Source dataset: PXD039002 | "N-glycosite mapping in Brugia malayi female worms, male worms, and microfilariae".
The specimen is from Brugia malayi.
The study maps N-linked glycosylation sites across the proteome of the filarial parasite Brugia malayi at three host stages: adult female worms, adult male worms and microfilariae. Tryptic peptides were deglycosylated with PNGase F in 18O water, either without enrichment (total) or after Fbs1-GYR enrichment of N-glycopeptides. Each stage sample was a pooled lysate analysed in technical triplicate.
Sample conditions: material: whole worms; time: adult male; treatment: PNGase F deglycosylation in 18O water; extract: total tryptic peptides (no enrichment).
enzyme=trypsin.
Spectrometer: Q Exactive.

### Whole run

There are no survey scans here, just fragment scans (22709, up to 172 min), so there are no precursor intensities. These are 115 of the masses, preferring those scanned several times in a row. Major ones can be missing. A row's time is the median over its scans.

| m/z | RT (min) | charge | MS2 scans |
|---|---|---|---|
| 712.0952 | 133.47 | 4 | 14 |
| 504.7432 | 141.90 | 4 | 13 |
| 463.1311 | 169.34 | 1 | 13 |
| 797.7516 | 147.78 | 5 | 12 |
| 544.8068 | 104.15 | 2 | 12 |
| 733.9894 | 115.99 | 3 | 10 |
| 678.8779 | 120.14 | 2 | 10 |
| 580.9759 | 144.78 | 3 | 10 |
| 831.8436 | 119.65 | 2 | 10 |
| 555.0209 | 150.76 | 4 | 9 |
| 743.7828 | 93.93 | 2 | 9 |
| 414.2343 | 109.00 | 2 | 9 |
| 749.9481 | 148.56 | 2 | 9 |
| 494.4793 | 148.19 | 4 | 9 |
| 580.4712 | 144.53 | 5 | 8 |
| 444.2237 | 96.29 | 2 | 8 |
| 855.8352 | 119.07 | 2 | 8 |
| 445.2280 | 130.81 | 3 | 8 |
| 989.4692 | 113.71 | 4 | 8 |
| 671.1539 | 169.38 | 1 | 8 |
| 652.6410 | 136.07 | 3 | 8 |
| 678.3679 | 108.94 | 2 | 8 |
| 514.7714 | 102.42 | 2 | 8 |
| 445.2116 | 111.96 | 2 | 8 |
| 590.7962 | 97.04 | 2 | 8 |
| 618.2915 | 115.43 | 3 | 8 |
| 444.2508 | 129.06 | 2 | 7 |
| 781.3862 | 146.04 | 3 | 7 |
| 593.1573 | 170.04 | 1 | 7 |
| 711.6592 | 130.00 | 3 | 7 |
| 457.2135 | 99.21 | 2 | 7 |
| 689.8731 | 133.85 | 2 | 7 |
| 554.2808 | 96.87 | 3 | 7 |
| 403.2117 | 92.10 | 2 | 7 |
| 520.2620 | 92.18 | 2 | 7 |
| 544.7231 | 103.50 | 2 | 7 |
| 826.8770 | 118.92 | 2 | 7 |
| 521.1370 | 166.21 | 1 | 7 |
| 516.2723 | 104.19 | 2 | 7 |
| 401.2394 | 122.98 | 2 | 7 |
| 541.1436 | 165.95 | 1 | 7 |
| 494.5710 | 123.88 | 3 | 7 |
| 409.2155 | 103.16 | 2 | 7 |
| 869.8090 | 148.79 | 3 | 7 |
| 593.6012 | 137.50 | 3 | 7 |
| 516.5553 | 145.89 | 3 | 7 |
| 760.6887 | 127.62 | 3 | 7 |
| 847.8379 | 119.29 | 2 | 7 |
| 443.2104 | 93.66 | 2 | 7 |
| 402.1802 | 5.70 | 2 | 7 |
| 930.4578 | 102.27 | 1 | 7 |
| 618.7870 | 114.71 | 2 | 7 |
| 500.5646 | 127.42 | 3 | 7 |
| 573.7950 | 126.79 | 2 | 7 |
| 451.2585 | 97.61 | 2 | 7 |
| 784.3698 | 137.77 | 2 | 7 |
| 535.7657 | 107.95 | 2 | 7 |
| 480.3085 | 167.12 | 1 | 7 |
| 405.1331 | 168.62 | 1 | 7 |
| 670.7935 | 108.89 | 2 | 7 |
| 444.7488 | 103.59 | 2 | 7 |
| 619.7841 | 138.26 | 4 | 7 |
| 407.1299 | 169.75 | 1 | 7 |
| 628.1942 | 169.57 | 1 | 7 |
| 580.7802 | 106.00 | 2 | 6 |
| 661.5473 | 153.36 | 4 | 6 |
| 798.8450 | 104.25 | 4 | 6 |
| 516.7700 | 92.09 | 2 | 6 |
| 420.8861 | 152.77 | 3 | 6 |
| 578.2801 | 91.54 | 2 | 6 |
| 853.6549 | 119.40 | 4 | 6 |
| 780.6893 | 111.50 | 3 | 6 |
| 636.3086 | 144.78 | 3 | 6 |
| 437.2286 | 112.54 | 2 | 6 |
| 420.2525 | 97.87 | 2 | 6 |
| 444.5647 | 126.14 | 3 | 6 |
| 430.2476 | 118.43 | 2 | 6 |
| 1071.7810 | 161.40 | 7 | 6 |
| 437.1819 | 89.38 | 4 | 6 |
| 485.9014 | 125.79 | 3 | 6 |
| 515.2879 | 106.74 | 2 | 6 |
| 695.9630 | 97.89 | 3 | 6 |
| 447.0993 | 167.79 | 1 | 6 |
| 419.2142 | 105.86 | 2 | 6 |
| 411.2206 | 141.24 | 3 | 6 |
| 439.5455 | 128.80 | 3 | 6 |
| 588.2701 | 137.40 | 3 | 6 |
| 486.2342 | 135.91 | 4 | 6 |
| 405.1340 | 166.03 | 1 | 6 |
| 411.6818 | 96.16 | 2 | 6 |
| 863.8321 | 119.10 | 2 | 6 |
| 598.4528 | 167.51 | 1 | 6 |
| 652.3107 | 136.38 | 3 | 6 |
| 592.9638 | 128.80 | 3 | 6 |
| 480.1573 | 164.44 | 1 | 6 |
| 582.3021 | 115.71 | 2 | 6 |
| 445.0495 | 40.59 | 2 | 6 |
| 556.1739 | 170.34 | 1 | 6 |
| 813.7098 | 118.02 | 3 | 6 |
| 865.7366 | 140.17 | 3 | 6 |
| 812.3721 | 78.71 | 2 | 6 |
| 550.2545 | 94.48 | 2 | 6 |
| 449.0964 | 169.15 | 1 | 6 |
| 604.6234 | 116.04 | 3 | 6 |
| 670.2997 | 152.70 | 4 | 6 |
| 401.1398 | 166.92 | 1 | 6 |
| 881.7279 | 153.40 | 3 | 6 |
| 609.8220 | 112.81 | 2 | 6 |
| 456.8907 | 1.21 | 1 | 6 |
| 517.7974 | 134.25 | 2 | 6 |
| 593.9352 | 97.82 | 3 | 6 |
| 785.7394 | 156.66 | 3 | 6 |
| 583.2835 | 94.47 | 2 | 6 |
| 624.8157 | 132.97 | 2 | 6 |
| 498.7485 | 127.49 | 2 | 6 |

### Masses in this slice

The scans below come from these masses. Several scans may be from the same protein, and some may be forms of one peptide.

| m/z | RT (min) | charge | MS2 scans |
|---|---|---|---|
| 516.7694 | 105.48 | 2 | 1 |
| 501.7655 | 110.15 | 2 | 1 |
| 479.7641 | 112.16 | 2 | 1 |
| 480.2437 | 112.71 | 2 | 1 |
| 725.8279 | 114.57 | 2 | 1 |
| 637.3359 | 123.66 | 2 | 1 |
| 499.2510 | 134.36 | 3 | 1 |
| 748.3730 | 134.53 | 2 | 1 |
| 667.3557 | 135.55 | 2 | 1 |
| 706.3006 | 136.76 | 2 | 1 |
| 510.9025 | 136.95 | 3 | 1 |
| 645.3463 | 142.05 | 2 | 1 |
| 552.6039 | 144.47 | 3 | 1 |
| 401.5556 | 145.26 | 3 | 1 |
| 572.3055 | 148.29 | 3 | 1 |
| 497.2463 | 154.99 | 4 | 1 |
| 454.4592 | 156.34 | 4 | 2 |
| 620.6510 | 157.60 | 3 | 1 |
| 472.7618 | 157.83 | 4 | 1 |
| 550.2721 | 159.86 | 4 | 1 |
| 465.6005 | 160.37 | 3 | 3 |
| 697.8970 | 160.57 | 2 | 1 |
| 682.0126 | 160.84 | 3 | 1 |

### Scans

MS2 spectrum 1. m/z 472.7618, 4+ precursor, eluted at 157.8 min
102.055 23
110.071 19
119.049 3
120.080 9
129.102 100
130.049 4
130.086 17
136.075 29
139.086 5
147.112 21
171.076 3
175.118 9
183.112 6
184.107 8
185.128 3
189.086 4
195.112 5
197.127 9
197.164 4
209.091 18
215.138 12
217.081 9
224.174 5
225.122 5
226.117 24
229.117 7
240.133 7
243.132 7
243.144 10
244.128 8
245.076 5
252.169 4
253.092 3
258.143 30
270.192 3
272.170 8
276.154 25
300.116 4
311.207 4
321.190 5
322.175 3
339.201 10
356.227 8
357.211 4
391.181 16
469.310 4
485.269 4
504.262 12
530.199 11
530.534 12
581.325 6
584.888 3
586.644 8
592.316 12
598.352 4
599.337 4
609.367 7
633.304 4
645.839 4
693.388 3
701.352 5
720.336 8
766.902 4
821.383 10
Peak labels: 147.112 y(1) +K; 276.154 y(2) +E; 391.181 y(3) +D; 504.262 y(4) +I; 633.304 y(5) +E; 720.336 y(6) +S; 821.383 y(7) +T; 645.839 y(11)^2; 766.902 y(13)^2 +IE; 592.316 y(15)^3 +NK; 356.227 b(3) +LNK; 469.310 b(4) +I; 598.352 b(5) +E; 129.102 y(1)-18; 130.086 y(1)-17; 258.143 y(2)-18; 701.352 y(12)-18^2; 339.201 b(3)-17; 581.325 b(5)-17; 357.211 internal LDK; 485.269 internal NKIE; 102.055 immonium E
First choice: LNKIELDKLTSEIDEK
Conf.: 0.99

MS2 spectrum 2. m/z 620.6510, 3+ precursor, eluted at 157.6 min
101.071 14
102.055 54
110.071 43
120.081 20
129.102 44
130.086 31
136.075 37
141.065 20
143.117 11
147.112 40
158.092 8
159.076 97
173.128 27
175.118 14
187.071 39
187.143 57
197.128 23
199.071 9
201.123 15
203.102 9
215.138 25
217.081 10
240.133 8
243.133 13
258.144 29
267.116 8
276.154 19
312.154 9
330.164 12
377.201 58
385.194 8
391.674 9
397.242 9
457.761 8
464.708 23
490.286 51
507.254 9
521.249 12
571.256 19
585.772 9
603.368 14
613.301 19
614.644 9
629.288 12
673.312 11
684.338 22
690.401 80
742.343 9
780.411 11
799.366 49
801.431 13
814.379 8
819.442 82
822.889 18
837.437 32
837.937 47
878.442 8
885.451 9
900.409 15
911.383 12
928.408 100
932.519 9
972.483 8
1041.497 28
Peak labels: 147.112 y(1) +K; 276.154 y(2) +E; 377.201 y(3) +T; 490.286 y(4) +L; 603.368 y(5) +I; 690.401 y(6) +S; 819.442 y(7) +E; 932.519 y(8) +L; 780.411 y(13)^2; 837.437 y(14)^2 +N; 187.071 b(2) +DA; 571.256 b(5) +NNR; 684.338 b(6) +I; 799.366 b(7) +D; 928.408 b(8) +E; 464.708 b(8)^2; 1041.497 b(9) +L; 521.249 b(9)^2; 585.772 b(10)^2 +E; 629.288 b(11)^2 +S; 129.102 y(1)-18; 130.086 y(1)-17; 258.144 y(2)-18; 801.431 y(7)-18; 457.761 y(8)-18^2; 391.674 b(7)-17^2; 911.383 b(8)-17; 159.076 a(2); 900.409 a(8); 614.644 precursor-18^3; 173.128 internal SI-28; 187.143 internal LT-28; 197.128 internal LT-18; 199.071 internal ES-18; 201.123 internal SI; 215.138 internal LT; 217.081 internal ES; 243.133 internal EL; 312.154 internal LES-18; 330.164 internal LES; 385.194 internal NNR; 102.055 immonium E; 837.937 y(14)^2 iso1
First choice: DANNRIDELESILTEK
Conf.: 0.99

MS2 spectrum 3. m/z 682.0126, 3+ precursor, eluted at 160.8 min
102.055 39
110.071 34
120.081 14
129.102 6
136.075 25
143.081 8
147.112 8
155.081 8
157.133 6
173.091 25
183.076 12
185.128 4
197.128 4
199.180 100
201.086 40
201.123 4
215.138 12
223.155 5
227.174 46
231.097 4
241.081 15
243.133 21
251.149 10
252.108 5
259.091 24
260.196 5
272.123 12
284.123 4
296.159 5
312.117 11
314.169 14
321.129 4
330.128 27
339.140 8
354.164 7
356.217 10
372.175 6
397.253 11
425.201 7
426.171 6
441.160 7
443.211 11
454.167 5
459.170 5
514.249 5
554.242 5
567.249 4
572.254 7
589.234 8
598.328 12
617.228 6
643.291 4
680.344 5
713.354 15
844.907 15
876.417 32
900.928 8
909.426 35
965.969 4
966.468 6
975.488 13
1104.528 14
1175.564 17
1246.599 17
Peak labels: 147.112 y(1) +K; 260.196 y(2) +L; 397.253 y(3) +H; 598.328 y(5) +SN; 713.354 y(6) +D; 876.417 y(7) +Y; 975.488 y(8) +V; 1104.528 y(9) +E; 1175.564 y(10) +A; 1246.599 y(11) +A; 680.344 y(12)^2 +L; 844.907 y(15)^2 +AEE; 909.426 y(16)^2 +E; 965.969 y(17)^2 +L; 227.174 b(2) +LL; 356.217 b(3) +E; 129.102 y(1)-18; 199.180 a(2); 143.081 internal AA; 157.133 internal LA-28; 173.091 internal EA-28; 183.076 internal EA-18; 185.128 internal LA; 201.086 internal EA; 215.138 internal LE-28; 223.155 internal HL-28; 231.097 internal EE-28; 241.081 internal EE-18; 243.133 internal LE; 251.149 internal HL; 252.108 internal NH; 259.091 internal EE; 272.123 internal AAE; 296.159 internal LEA-18; 312.117 internal EAE-18; 314.169 internal LEA; 321.129 internal SNH-18; 330.128 internal EAE; 339.140 internal SNH; 354.164 internal EEL-18; 372.175 internal EEL; 443.211 internal LEAE; 454.167 internal DSNH; 459.170 internal EAEE; 102.055 immonium E; 110.071 immonium H; 136.075 immonium Y; 966.468 y(17)^2 iso1
First choice: LLEAEELAAEVYDSNHLK
Conf.: 0.99

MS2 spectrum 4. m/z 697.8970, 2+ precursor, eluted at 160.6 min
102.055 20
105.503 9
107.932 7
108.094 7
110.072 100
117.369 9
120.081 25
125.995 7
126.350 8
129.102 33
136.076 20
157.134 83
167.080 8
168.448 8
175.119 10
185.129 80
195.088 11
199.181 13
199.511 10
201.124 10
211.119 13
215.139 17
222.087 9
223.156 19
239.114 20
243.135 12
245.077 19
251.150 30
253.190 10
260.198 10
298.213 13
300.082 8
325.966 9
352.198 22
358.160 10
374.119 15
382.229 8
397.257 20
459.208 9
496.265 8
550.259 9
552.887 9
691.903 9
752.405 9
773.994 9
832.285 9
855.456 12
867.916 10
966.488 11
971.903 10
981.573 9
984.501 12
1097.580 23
Peak labels: 260.198 y(2) +LK; 397.257 y(3) +H; 855.456 y(7); 984.501 y(8) +E; 1097.580 y(9) +L; 185.129 b(2) +IA; 298.213 b(3) +I; 129.102 y(1)-18; 966.488 y(8)-18; 157.134 a(2); 211.119 internal TH-28; 215.139 internal LT; 223.156 internal HL-28; 239.114 internal TH; 243.135 internal LE; 245.077 internal ED; 251.150 internal HL; 352.198 internal LTH; 358.160 internal LED; 374.119 internal EDE; 459.208 internal DELT; 102.055 immonium E; 110.072 immonium H
First choice: IAILEDELTHLK
Conf.: 0.99

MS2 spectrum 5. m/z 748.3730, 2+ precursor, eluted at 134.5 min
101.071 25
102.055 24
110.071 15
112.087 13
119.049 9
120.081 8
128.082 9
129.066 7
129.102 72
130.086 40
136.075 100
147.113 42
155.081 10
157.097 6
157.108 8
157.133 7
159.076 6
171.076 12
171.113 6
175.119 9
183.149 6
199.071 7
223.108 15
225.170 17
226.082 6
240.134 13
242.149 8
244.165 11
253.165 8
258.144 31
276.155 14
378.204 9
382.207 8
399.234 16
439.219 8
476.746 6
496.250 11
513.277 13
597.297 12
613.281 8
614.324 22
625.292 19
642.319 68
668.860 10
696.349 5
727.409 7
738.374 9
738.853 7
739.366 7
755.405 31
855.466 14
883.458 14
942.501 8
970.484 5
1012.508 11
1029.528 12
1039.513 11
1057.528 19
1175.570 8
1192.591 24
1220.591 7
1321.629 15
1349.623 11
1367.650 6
Peak labels: 147.113 y(1) +K; 276.155 y(2) +E; 439.219 y(3) +Y; 613.281 y(5) +SS; 399.234 b(3) +RLE; 513.277 b(4) +N; 642.319 b(5) +E; 755.405 b(6) +L; 378.204 b(6)^2; 883.458 b(7) +Q; 970.484 b(8) +S; 1057.528 b(9) +S; 1220.591 b(10) +Y; 1349.623 b(11) +E; 129.102 y(1)-18; 130.086 y(1)-17; 258.144 y(2)-18; 1321.629 y(11)-18; 253.165 b(2)-17; 382.207 b(3)-17; 496.250 b(4)-17; 625.292 b(5)-17; 738.374 b(6)-17; 476.746 b(8)-18^2; 1039.513 b(9)-18; 614.324 a(5); 727.409 a(6); 855.466 a(7); 942.501 a(8); 1029.528 a(9); 1192.591 a(10); 739.366 precursor-18^2; 242.149 internal LQ; 101.071 immonium Q; 102.055 immonium E; 112.087 immonium R-17; 136.075 immonium Y
First choice: RLENELQSSYEK
Conf.: 0.99

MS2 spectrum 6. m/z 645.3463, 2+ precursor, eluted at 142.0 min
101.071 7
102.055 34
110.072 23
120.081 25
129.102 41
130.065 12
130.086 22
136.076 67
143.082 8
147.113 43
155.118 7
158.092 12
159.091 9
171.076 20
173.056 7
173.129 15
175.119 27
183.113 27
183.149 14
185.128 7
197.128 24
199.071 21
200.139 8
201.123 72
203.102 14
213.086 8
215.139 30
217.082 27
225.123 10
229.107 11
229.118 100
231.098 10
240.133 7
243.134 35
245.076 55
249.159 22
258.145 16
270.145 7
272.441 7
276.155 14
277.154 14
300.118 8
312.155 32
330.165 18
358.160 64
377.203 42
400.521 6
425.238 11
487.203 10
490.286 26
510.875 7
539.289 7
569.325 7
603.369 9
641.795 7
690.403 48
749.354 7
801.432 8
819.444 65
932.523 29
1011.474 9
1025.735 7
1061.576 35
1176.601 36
Compared with scan 2, this peptide measures about 570.25 Da lighter. Recurring here: scan 2's y(1), y(2), y(3), y(4), y(5), y(6), y(7) and y(8). Moved by the same mass: scan 2's b(7) to 229.118 (b(2) here), b(8) to 358.160 (b(3) here).
Peak labels: 147.113 y(1) +K; 276.155 y(2) +E; 377.203 y(3) +T; 490.286 y(4) +L; 603.369 y(5) +I; 690.403 y(6) +S; 819.444 y(7) +E; 932.523 y(8) +L; 1061.576 y(9) +E; 1176.601 y(10) +D; 229.118 b(2) +ID; 358.160 b(3) +E; 129.102 y(1)-18; 130.086 y(1)-17; 258.145 y(2)-18; 801.432 y(7)-18; 201.123 a(2); 330.165 a(3); 197.128 internal LT-18; 199.071 internal ES-18; 203.102 internal TE-28; 213.086 internal TE-18; 215.139 internal LT; 217.082 internal ES; 225.123 internal EL-18; 231.098 internal TE; 243.134 internal EL; 245.076 internal DE; 487.203 internal DELE; 102.055 immonium E
First choice: IDELESILTEK
Conf.: 0.99

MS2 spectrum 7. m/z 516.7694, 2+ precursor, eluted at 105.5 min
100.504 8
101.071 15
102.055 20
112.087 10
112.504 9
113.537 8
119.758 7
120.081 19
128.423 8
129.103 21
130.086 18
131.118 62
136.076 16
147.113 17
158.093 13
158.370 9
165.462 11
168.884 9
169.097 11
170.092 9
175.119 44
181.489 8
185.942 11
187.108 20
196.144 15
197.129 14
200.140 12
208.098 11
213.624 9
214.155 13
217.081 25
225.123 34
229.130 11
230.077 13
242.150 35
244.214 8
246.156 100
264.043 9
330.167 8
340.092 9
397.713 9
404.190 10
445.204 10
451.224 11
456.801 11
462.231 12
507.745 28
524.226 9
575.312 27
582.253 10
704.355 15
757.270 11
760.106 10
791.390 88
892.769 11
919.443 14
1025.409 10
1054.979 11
Peak labels: 175.119 y(1) +R; 246.156 y(2) +A; 462.231 y(4) +TD; 575.312 y(5) +L; 704.355 y(6) +E; 791.390 y(7) +S; 919.443 y(8) +Q; 242.150 b(2) +LQ; 158.093 y(1)-17; 229.130 y(2)-17; 445.204 y(4)-17; 451.224 y(8)-18^2; 225.123 b(2)-17; 214.155 a(2); 217.081 internal SE; 330.167 internal SEL; 101.071 immonium Q; 102.055 immonium E; 112.087 immonium R-17
First choice: LQSELTDAR
Conf.: 0.99

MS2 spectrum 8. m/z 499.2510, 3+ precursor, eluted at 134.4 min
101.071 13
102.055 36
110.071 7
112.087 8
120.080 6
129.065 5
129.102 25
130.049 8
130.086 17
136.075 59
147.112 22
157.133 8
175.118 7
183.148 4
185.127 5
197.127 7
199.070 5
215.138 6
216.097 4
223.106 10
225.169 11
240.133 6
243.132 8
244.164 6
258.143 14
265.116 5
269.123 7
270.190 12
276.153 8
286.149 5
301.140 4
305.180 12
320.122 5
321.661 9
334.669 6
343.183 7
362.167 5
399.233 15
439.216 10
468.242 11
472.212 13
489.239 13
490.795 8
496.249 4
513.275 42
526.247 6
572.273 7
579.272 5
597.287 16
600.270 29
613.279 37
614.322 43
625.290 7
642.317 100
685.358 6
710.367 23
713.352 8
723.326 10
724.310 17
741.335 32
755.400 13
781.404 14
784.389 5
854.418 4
The same neutral mass as scan 5, in a different charge state and at about the same time. The peaks in common include scan 5's b(3), b(4), b(5), b(6), y(1), y(2), y(3) and y(5).
Peak labels: 147.112 y(1) +K; 276.153 y(2) +E; 439.216 y(3) +Y; 526.247 y(4) +S; 613.279 y(5) +S; 741.335 y(6) +Q; 854.418 y(7) +L; 270.190 b(2) +RL; 399.233 b(3) +E; 513.275 b(4) +N; 642.317 b(5) +E; 321.661 b(5)^2; 755.400 b(6) +L; 129.102 y(1)-18; 130.086 y(1)-17; 258.143 y(2)-18; 723.326 y(6)-18; 724.310 y(6)-17; 362.167 y(6)-18^2; 496.249 b(4)-17; 625.290 b(5)-17; 614.322 a(5); 215.138 internal LE-28; 216.097 internal QS; 243.132 internal LE; 101.071 immonium Q; 102.055 immonium E; 112.087 immonium R-17; 136.075 immonium Y
First choice: RLENELQSSYEK
Conf.: 0.99

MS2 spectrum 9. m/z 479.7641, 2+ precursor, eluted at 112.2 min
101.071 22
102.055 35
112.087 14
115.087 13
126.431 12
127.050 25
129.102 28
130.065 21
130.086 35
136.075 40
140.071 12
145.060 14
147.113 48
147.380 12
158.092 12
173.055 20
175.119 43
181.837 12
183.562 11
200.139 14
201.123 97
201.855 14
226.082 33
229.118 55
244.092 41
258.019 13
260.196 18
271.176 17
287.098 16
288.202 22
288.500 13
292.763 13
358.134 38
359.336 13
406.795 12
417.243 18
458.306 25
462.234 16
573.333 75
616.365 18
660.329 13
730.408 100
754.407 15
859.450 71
Peak labels: 147.113 y(1) +K; 260.196 y(2) +L; 616.365 y(5) +ENL; 730.408 y(6) +N; 859.450 y(7) +E; 229.118 b(2) +VE; 129.102 y(1)-18; 130.086 y(1)-17; 201.123 a(2); 358.134 internal NEN; 102.055 immonium E
First choice: VENENLLK
Conf.: 0.98

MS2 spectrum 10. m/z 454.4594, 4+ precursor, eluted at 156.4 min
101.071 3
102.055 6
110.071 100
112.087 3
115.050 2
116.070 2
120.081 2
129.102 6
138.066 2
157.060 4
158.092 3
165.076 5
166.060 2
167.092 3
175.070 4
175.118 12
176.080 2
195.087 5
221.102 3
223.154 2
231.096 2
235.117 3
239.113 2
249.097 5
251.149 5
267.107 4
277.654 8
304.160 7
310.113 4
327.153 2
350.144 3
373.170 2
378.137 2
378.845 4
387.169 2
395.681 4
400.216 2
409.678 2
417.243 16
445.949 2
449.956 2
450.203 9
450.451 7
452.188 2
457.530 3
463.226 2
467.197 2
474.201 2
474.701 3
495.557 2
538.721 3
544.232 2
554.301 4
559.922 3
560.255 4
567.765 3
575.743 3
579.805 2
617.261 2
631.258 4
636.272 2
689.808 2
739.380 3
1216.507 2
Peak labels: 175.118 y(1) +R; 304.160 y(2) +E; 417.243 y(3) +L; 554.301 y(4) +H; 277.654 y(4)^2; 739.380 y(6) +GQ; 567.765 y(9)^2 +HEE; 378.845 y(9)^3; 559.922 y(14)^3; 195.087 b(2) +HG; 310.113 b(3) +D; 409.678 b(7)^2; 474.201 b(8)^2 +E; 538.721 b(9)^2 +E; 631.258 b(11)^2 +GQ; 158.092 y(1)-17; 400.216 y(3)-17; 167.092 a(2); 449.956 precursor-18^4; 450.203 precursor-17^4; 223.154 internal HL-28; 239.113 internal EH-28; 249.097 internal EH-18; 251.149 internal HL; 267.107 internal EH; 452.188 internal EGQH; 101.071 immonium Q; 102.055 immonium E; 110.071 immonium H; 112.087 immonium R-17; 450.451 precursor-17^4 iso1; 474.701 b(8)^2 iso1; 560.255 y(14)^3 iso1
First choice: HGDKNEHEEGQHLER
Conf.: 0.99

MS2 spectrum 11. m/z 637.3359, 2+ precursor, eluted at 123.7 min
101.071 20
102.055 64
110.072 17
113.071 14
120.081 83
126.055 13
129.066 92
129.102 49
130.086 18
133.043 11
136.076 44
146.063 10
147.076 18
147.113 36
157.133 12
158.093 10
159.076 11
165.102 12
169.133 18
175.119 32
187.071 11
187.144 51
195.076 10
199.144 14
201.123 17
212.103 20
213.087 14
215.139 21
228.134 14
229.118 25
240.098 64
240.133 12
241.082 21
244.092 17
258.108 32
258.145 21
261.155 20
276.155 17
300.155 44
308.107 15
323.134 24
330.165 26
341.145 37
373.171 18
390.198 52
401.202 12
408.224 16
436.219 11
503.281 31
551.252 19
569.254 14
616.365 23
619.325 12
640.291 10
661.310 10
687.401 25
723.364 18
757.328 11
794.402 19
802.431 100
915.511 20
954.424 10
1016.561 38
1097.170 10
Peak labels: 147.113 y(1) +K; 276.155 y(2) +E; 390.198 y(3) +N; 503.281 y(4) +I; 616.365 y(5) +I; 687.401 y(6) +A; 802.431 y(7) +D; 915.511 y(8) +I; 1016.561 y(9) +T; 258.108 b(2) +EQ; 129.102 y(1)-18; 130.086 y(1)-17; 258.145 y(2)-18; 373.171 y(3)-17; 240.098 b(2)-18; 241.082 b(2)-17; 341.145 b(3)-18; 569.254 b(5)-18; 640.291 b(6)-18; 102.055 a(1); 300.155 internal IDA; 330.165 internal TID; 401.202 internal TIDA; 101.071 immonium Q
First choice: EQTIDAIINEK
Conf.: 0.99

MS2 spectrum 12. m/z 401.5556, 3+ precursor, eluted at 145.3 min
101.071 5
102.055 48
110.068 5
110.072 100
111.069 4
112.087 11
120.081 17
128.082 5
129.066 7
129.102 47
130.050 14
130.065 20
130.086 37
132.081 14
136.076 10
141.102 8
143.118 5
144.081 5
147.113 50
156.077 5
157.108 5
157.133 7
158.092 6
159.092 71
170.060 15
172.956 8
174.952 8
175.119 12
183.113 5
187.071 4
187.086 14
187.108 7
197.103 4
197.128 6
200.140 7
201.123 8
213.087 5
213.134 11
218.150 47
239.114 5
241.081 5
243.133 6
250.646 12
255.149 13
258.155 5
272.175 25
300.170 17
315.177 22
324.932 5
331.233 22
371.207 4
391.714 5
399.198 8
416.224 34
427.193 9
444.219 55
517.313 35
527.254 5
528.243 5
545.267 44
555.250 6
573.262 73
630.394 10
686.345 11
Peak labels: 147.113 y(1) +K; 218.150 y(2) +A; 331.233 y(3) +L; 517.313 y(4) +W; 630.394 y(5) +I; 258.155 b(2) +RT; 315.177 b(3) +G; 158.092 b(3)^2; 444.219 b(4) +E; 573.262 b(5) +E; 686.345 b(6) +I; 129.102 y(1)-18; 130.086 y(1)-17; 200.140 y(2)-18; 201.123 y(2)-17; 250.646 y(4)-17^2; 427.193 b(4)-17; 555.250 b(5)-18; 416.224 a(4); 545.267 a(5); 187.071 internal GE; 243.133 internal EI; 272.175 internal IW-28; 300.170 internal IW; 371.207 internal WLA; 102.055 immonium E; 112.087 immonium R-17; 159.092 immonium W
First choice: RTGEEIWLAK
Conf.: 0.99

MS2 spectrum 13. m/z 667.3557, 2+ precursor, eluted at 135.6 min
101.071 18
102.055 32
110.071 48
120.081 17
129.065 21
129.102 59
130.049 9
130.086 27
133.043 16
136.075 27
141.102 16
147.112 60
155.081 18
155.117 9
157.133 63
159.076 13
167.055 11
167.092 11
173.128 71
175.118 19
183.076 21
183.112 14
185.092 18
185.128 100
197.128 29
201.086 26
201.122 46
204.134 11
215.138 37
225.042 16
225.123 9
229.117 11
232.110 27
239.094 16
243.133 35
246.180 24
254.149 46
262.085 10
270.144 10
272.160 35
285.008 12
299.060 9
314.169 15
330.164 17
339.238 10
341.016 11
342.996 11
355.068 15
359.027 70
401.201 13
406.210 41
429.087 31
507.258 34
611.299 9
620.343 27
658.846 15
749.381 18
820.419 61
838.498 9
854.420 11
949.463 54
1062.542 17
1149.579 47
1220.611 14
Peak labels: 147.112 y(1) +K; 246.180 y(2) +V; 406.210 y(3) +C(cam); 507.258 y(4) +T; 620.343 y(5) +L; 749.381 y(6) +E; 820.419 y(7) +A; 949.463 y(8) +E; 1062.542 y(9) +L; 1149.579 y(10) +S; 1220.611 y(11) +A; 185.128 b(2) +IA; 272.160 b(3) +S; 129.102 y(1)-18; 130.086 y(1)-17; 254.149 b(3)-18; 157.133 a(2); 658.846 precursor-17^2; 159.076 internal AS; 173.128 internal SL-28; 183.076 internal EA-18; 183.112 internal SL-18; 197.128 internal LT-18; 201.086 internal EA; 201.122 internal SL; 215.138 internal LT; 225.123 internal LE-18; 243.133 internal LE; 262.085 internal TC(cam); 314.169 internal LEA; 330.164 internal SLE; 401.201 internal ASLE; 102.055 immonium E; 133.043 immonium C(cam)
First choice: IASLEAELTC(cam)VK
Conf.: 0.99

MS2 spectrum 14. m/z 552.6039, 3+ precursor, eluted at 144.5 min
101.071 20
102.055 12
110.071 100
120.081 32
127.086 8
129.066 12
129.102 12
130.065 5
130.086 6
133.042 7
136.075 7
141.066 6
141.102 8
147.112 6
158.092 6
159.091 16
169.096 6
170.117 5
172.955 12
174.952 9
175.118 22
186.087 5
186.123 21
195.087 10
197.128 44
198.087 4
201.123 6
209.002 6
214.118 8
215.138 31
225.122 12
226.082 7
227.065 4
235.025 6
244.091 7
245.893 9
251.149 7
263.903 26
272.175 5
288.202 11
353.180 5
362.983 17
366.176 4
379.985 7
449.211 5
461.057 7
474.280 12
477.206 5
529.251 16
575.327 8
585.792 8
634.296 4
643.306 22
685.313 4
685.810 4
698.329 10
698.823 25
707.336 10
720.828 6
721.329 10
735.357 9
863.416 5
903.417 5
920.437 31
Peak labels: 175.118 y(1) +R; 288.202 y(2) +L; 474.280 y(3) +W; 575.327 y(4) +T; 735.357 y(5) +C(cam); 863.416 y(6) +Q; 920.437 y(7) +G; 529.251 y(8)^2 +H; 585.792 y(9)^2 +L; 643.306 y(10)^2 +D; 707.336 y(11)^2 +Q; 158.092 y(1)-17; 634.296 y(10)-18^2; 698.329 y(11)-18^2; 698.823 y(11)-17^2; 225.122 b(2)-18; 353.180 b(3)-18; 102.055 a(1); 215.138 a(2); 186.087 internal GQ; 195.087 internal HG; 244.091 internal QD; 251.149 internal LH; 366.176 internal DLH; 101.071 immonium Q; 110.071 immonium H; 133.042 immonium C(cam); 159.091 immonium W
First choice: ELQDLHGQC(cam)TWLR
Conf.: 0.99

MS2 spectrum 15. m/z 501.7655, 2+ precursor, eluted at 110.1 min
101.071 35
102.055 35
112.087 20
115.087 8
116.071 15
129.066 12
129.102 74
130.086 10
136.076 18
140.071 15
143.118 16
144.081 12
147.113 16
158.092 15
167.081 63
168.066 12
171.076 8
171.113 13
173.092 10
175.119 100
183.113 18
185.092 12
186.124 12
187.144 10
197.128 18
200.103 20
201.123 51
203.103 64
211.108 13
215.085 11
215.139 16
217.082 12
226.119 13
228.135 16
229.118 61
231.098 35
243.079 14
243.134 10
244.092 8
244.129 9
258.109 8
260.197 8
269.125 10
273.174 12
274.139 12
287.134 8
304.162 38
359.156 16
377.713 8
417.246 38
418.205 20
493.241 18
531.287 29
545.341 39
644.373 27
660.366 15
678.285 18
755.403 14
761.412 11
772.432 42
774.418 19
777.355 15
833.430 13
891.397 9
Peak labels: 175.119 y(1) +R; 304.162 y(2) +E; 418.205 y(3) +N; 531.287 y(4) +L; 644.373 y(5) +L; 772.432 y(6) +Q; 231.098 b(2) +TE; 359.156 b(3) +Q; 158.092 y(1)-17; 287.134 y(2)-17; 755.403 y(6)-17; 377.713 y(6)-18^2; 203.103 a(2); 101.071 immonium Q; 102.055 immonium E; 112.087 immonium R-17
First choice: TEQLLNER
Conf.: 0.99

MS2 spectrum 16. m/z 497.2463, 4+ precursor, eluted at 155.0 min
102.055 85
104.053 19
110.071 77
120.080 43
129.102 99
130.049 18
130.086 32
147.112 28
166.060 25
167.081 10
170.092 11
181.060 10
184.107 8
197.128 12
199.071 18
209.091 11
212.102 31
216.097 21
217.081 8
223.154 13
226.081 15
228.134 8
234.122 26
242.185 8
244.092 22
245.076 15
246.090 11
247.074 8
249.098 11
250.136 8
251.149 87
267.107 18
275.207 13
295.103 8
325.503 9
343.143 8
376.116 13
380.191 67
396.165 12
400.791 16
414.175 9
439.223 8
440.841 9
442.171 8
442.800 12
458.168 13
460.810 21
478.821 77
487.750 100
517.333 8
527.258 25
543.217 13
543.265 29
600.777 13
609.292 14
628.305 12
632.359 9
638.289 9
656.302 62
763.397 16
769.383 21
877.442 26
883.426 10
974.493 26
Peak labels: 147.112 y(1) +K; 275.207 y(2) +K; 517.333 y(4) +EL; 632.359 y(5) +D; 763.397 y(6) +M; 877.442 y(7) +N; 439.223 y(7)^2; 974.493 y(8) +P; 487.750 y(8)^2; 325.503 y(8)^3; 609.292 y(10)^2 +NE; 251.149 b(2) +LH; 380.191 b(3) +E; 527.258 b(4) +F; 656.302 b(5) +E; 769.383 b(6) +L; 883.426 b(7) +N; 129.102 y(1)-18; 130.086 y(1)-17; 543.265 y(9)-18^2; 600.777 y(10)-17^2; 638.289 b(5)-18; 223.154 a(2); 628.305 a(5); 184.107 internal PN-28; 212.102 internal PN; 216.097 internal NE-28; 217.081 internal DE-28; 226.081 internal NE-18; 228.134 internal LN; 242.185 internal LK; 244.092 internal NE; 245.076 internal DE; 246.090 internal NM; 247.074 internal MD; 249.098 internal HE-18; 267.107 internal HE; 343.143 internal PNM; 376.116 internal MDE; 396.165 internal HEF-18; 414.175 internal HEF; 458.168 internal PNMD; 543.217 internal HEFE; 102.055 immonium E; 104.053 immonium M; 110.071 immonium H; 120.080 immonium F
First choice: LHEFELNEPNMDELKK
Conf.: 0.99

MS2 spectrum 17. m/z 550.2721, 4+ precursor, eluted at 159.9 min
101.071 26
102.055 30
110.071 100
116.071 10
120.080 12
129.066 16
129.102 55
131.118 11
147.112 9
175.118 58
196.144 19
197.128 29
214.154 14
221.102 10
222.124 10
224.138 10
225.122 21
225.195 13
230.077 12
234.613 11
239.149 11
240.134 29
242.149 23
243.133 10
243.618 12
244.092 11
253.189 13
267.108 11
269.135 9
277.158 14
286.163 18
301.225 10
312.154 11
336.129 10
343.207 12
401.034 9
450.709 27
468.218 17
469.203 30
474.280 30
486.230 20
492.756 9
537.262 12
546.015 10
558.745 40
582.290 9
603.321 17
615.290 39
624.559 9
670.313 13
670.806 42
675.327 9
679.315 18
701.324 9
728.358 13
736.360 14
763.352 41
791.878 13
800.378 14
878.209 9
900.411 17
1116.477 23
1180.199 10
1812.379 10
Peak labels: 175.118 y(1) +R; 474.280 y(3) +WL; 603.321 y(4) +E; 763.352 y(5) +C(cam); 900.411 y(6) +H; 450.709 y(6)^2; 1116.477 y(8) +SE; 558.745 y(8)^2; 615.290 y(9)^2 +L; 679.315 y(10)^2 +Q; 800.378 y(12)^2 +EL; 486.230 b(4); 243.618 b(4)^2; 728.358 b(6) +IE; 675.327 b(16)^3; 670.313 y(10)-18^2; 670.806 y(10)-17^2; 239.149 b(2)-18; 240.134 b(2)-17; 120.080 b(2)-18^2; 468.218 b(4)-18; 469.203 b(4)-17; 234.613 b(4)-18^2; 582.290 b(5)-17; 101.071 a(1); 343.207 a(3); 546.015 precursor-17^4; 214.154 internal LQ-28; 225.122 internal IE-18; 230.077 internal ND; 242.149 internal LQ; 243.133 internal IE; 267.108 internal EH; 102.055 immonium E; 110.071 immonium H
First choice: QKNDIELQLSEHC(cam)EWLR
Conf.: 0.99

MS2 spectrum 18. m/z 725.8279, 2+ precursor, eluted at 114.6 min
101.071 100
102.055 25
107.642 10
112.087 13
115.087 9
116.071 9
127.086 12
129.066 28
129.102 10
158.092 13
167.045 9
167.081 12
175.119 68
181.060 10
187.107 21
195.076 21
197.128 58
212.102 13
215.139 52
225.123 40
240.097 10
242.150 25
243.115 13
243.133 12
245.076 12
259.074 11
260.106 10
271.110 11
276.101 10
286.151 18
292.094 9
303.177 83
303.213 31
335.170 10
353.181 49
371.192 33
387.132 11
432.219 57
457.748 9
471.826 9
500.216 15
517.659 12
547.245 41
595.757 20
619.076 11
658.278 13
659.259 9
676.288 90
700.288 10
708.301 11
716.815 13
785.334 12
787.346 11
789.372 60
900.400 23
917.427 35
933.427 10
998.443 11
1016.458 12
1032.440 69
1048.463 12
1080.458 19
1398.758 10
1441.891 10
Peak labels: nothing assigned
First choice: unassigned

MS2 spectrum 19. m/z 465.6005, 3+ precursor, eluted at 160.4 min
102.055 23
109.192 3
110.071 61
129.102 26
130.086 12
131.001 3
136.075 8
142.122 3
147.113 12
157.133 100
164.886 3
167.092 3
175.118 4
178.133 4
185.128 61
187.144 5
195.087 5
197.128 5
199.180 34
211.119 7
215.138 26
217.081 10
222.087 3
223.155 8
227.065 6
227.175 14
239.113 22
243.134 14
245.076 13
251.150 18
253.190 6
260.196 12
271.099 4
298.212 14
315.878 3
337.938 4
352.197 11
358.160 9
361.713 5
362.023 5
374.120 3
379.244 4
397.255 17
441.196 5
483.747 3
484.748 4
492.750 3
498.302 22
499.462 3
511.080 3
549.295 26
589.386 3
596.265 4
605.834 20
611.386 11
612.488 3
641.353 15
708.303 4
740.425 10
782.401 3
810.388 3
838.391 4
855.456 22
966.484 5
Same neutral mass as scan 4, at another charge and at about the same time. Shared peaks include that scan's b(2), b(3), y(2), y(3) and y(7).
Peak labels: 147.113 y(1) +K; 260.196 y(2) +L; 397.255 y(3) +H; 498.302 y(4) +T; 611.386 y(5) +L; 740.425 y(6) +E; 855.456 y(7) +D; 492.750 y(8)^2 +E; 549.295 y(9)^2 +L; 605.834 y(10)^2 +I; 641.353 y(11)^2 +A; 185.128 b(2) +IA; 298.212 b(3) +I; 129.102 y(1)-18; 130.086 y(1)-17; 379.244 y(3)-18; 361.713 y(6)-18^2; 966.484 y(8)-18; 483.747 y(8)-18^2; 157.133 a(2); 187.144 internal LT-28; 197.128 internal LT-18; 199.180 internal IL-28; 211.119 internal TH-28; 215.138 internal LT; 217.081 internal ED-28; 223.155 internal HL-28; 227.065 internal ED-18; 227.175 internal IL; 239.113 internal TH; 243.134 internal LE; 245.076 internal ED; 251.150 internal HL; 352.197 internal LTH; 358.160 internal LED; 374.120 internal EDE; 102.055 immonium E; 110.071 immonium H
First choice: IAILEDELTHLK
Conf.: 0.99

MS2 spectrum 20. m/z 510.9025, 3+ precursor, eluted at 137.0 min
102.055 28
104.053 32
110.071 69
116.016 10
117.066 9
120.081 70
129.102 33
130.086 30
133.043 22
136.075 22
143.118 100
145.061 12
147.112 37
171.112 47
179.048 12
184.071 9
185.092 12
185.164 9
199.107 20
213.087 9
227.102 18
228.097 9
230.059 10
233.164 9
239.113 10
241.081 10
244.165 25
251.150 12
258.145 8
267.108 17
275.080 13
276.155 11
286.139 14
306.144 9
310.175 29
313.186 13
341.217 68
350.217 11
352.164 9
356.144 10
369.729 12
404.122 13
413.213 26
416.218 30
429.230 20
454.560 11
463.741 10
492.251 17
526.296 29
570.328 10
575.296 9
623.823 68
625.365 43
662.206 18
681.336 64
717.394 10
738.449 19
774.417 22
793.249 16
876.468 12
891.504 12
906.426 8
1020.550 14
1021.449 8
Peak labels: 147.112 y(1) +K; 276.155 y(2) +E; 413.213 y(3) +H; 526.296 y(4) +L; 625.365 y(5) +V; 313.186 y(5)^2; 738.449 y(6) +I; 369.729 y(6)^2; 275.080 b(2) +C(cam)N; 404.122 b(3) +E; 662.206 b(5) +EQ(deam); 793.249 b(6) +M; 129.102 y(1)-18; 130.086 y(1)-17; 258.145 y(2)-18; 133.043 a(1); 350.217 internal VLH; 102.055 immonium E; 104.053 immonium M; 110.071 immonium H
First choice: C(cam)NEEQ(deam)MIVLHEK
Conf.: 0.95

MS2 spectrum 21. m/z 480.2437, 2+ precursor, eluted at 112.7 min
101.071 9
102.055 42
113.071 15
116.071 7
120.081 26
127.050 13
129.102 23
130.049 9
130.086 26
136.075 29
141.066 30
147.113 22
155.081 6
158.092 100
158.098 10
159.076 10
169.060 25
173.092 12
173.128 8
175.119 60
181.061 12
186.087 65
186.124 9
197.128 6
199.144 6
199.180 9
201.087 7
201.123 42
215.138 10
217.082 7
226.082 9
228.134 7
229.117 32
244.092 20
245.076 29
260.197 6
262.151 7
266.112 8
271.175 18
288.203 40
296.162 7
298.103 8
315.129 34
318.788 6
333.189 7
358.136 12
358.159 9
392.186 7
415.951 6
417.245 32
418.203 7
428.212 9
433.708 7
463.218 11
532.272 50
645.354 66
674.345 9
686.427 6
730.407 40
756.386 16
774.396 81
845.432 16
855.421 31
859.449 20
Peak labels: 175.119 y(1) +R; 288.203 y(2) +L; 417.245 y(3) +E; 532.272 y(4) +D; 645.354 y(5) +I; 774.396 y(6) +E; 845.432 y(7) +A; 186.087 b(2) +NA; 315.129 b(3) +E; 428.212 b(4) +I; 271.175 y(2)-17; 756.386 y(6)-18; 169.060 b(2)-17; 298.103 b(3)-17; 158.092 a(2); 173.092 internal AE-28; 201.087 internal AE; 201.123 internal ID-28; 217.082 internal DE-28; 229.117 internal ID; 245.076 internal DE; 358.159 internal EID; 102.055 immonium E
First choice: NAEIDELR
Conf.: 0.99

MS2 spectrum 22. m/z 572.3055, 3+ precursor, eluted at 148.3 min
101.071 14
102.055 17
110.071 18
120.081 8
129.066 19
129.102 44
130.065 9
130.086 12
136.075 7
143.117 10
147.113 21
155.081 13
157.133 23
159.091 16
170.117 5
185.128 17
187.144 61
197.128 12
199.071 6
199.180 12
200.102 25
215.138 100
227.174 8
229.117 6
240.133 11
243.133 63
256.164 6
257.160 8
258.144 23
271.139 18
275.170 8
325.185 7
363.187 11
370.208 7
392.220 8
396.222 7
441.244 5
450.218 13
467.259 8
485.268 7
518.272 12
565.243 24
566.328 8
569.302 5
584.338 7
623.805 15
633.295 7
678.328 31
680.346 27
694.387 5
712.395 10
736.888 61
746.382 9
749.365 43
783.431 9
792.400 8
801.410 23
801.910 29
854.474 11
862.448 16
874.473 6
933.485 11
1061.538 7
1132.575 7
Peak labels: 147.113 y(1) +K; 275.170 y(2) +Q; 518.272 y(4) +GW; 633.295 y(5) +D; 746.382 y(6) +L; 874.473 y(7) +K; 623.805 y(10)^2 +ENE; 680.346 y(11)^2 +L; 736.888 y(12)^2 +I; 801.410 y(13)^2 +E; 243.133 b(2) +IE; 485.268 b(8)^2; 129.102 y(1)-18; 130.086 y(1)-17; 257.160 y(2)-18; 258.144 y(2)-17; 792.400 y(13)-18^2; 215.138 a(2); 199.180 internal IL-28; 227.174 internal IL; 229.117 internal LD; 101.071 immonium Q; 102.055 immonium E; 159.091 immonium W; 801.910 y(13)^2 iso1
First choice: IEILENEKLDGWQK
Conf.: 0.99

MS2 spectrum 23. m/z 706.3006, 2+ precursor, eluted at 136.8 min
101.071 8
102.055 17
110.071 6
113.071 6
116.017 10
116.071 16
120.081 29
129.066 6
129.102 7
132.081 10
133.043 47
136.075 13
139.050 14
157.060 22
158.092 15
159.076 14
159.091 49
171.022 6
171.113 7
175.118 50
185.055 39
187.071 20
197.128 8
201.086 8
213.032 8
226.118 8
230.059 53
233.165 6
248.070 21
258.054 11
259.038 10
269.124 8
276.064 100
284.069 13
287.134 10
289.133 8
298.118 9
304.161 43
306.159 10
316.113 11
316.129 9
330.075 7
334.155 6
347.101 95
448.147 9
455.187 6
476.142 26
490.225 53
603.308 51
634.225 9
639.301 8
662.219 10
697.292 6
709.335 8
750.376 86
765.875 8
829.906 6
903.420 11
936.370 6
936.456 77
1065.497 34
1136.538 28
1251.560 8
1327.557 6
Peak labels: 175.118 y(1) +R; 304.161 y(2) +E; 490.225 y(4) +GE; 603.308 y(5) +L; 750.376 y(6) +F; 936.456 y(7) +W; 1065.497 y(8) +E; 1136.538 y(9) +A; 1251.560 y(10) +D; 276.064 b(2) +C(cam)D; 347.101 b(3) +A; 476.142 b(4) +E; 662.219 b(5) +W; 158.092 y(1)-17; 287.134 y(2)-17; 258.054 b(2)-18; 133.043 a(1); 248.070 a(2); 448.147 a(4); 634.225 a(5); 697.292 precursor-18^2; 159.076 internal DA-28; 171.113 internal LG; 187.071 internal DA; 201.086 internal AE; 298.118 internal EW-18; 306.159 internal WF-28; 316.113 internal DAE; 316.129 internal EW; 334.155 internal WF; 102.055 immonium E; 120.081 immonium F; 159.091 immonium W
First choice: C(cam)DAEWFLGEER
Conf.: 0.99

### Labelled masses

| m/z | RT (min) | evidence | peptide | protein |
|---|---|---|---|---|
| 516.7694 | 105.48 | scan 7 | LQSELTDAR | TAR DNA-binding protein 43 N-terminal domain-containing protein (A0A4E9F1C6) |
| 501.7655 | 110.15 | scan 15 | TEQLLNER | TAR DNA-binding protein 43 N-terminal domain-containing protein (A0A4E9F1C6) |
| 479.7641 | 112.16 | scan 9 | VENENLLK | TAR DNA-binding protein 43 N-terminal domain-containing protein (A0A4E9F1C6) |
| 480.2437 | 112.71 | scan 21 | NAEIDELR | TAR DNA-binding protein 43 N-terminal domain-containing protein (A0A4E9F1C6) |
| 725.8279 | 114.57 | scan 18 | unknown | - |
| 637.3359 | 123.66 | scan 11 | EQTIDAIINEK | TAR DNA-binding protein 43 N-terminal domain-containing protein (A0A4E9F1C6) |
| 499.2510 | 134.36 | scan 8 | RLENELQSSYEK | TAR DNA-binding protein 43 N-terminal domain-containing protein (A0A4E9F1C6) |
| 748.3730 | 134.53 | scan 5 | RLENELQSSYEK | TAR DNA-binding protein 43 N-terminal domain-containing protein (A0A4E9F1C6) |
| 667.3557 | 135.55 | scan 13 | IASLEAELTC(cam)VK | TAR DNA-binding protein 43 N-terminal domain-containing protein (A0A4E9F1C6) |
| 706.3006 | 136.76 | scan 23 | C(cam)DAEWFLGEER | TAR DNA-binding protein 43 N-terminal domain-containing protein (A0A4E9F1C6) |
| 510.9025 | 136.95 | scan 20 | C(cam)NEEQ(deam)MIVLHEK | TAR DNA-binding protein 43 N-terminal domain-containing protein (A0A4E9F1C6) |
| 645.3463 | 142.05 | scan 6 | IDELESILTEK | TAR DNA-binding protein 43 N-terminal domain-containing protein (A0A4E9F1C6) |
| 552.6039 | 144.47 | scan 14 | ELQDLHGQC(cam)TWLR | TAR DNA-binding protein 43 N-terminal domain-containing protein (A0A4E9F1C6) |
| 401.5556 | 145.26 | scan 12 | RTGEEIWLAK | TAR DNA-binding protein 43 N-terminal domain-containing protein (A0A4E9F1C6) |
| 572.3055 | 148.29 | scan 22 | IEILENEKLDGWQK | TAR DNA-binding protein 43 N-terminal domain-containing protein (A0A4E9F1C6) |
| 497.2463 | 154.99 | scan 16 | LHEFELNEPNMDELKK | TAR DNA-binding protein 43 N-terminal domain-containing protein (A0A4E9F1C6) |
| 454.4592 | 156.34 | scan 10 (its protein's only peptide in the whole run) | HGDKNEHEEGQHLER | Bm4941, isoform b (A0A1P6C2X4) (rests on one peptide) |
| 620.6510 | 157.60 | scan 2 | DANNRIDELESILTEK | TAR DNA-binding protein 43 N-terminal domain-containing protein (A0A4E9F1C6) |
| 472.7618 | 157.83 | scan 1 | LNKIELDKLTSEIDEK | TAR DNA-binding protein 43 N-terminal domain-containing protein (A0A4E9F1C6) |
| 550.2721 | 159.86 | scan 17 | QKNDIELQLSEHC(cam)EWLR | TAR DNA-binding protein 43 N-terminal domain-containing protein (A0A4E9F1C6) |
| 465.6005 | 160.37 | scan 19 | IAILEDELTHLK | TAR DNA-binding protein 43 N-terminal domain-containing protein (A0A4E9F1C6) |
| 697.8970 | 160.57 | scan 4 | IAILEDELTHLK | TAR DNA-binding protein 43 N-terminal domain-containing protein (A0A4E9F1C6) |
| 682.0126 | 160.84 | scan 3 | LLEAEELAAEVYDSNHLK | TAR DNA-binding protein 43 N-terminal domain-containing protein (A0A4E9F1C6) |

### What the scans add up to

- Scans 1, 2, 3, 4, 5, 6, 7, 8, 9, 11, 12, 13, 14, 15, 16, 17, 19, 20, 21, 22 and 23: 19 peptides of TAR DNA-binding protein 43 N-terminal domain-containing protein (Bm9363, A0A4E9F1C6). These scans cover residues 415-428, 635-650, 794-809, 819-830, 1108-1115, 1253-1270, 1302-1312, 1322-1333, 1445-1469, 1475-1486, 1586-1593, 1673-1683, 1814-1829, 1950-1961, 1971-1980, 1989-2001 and 2007-2015 of its 2219 residues.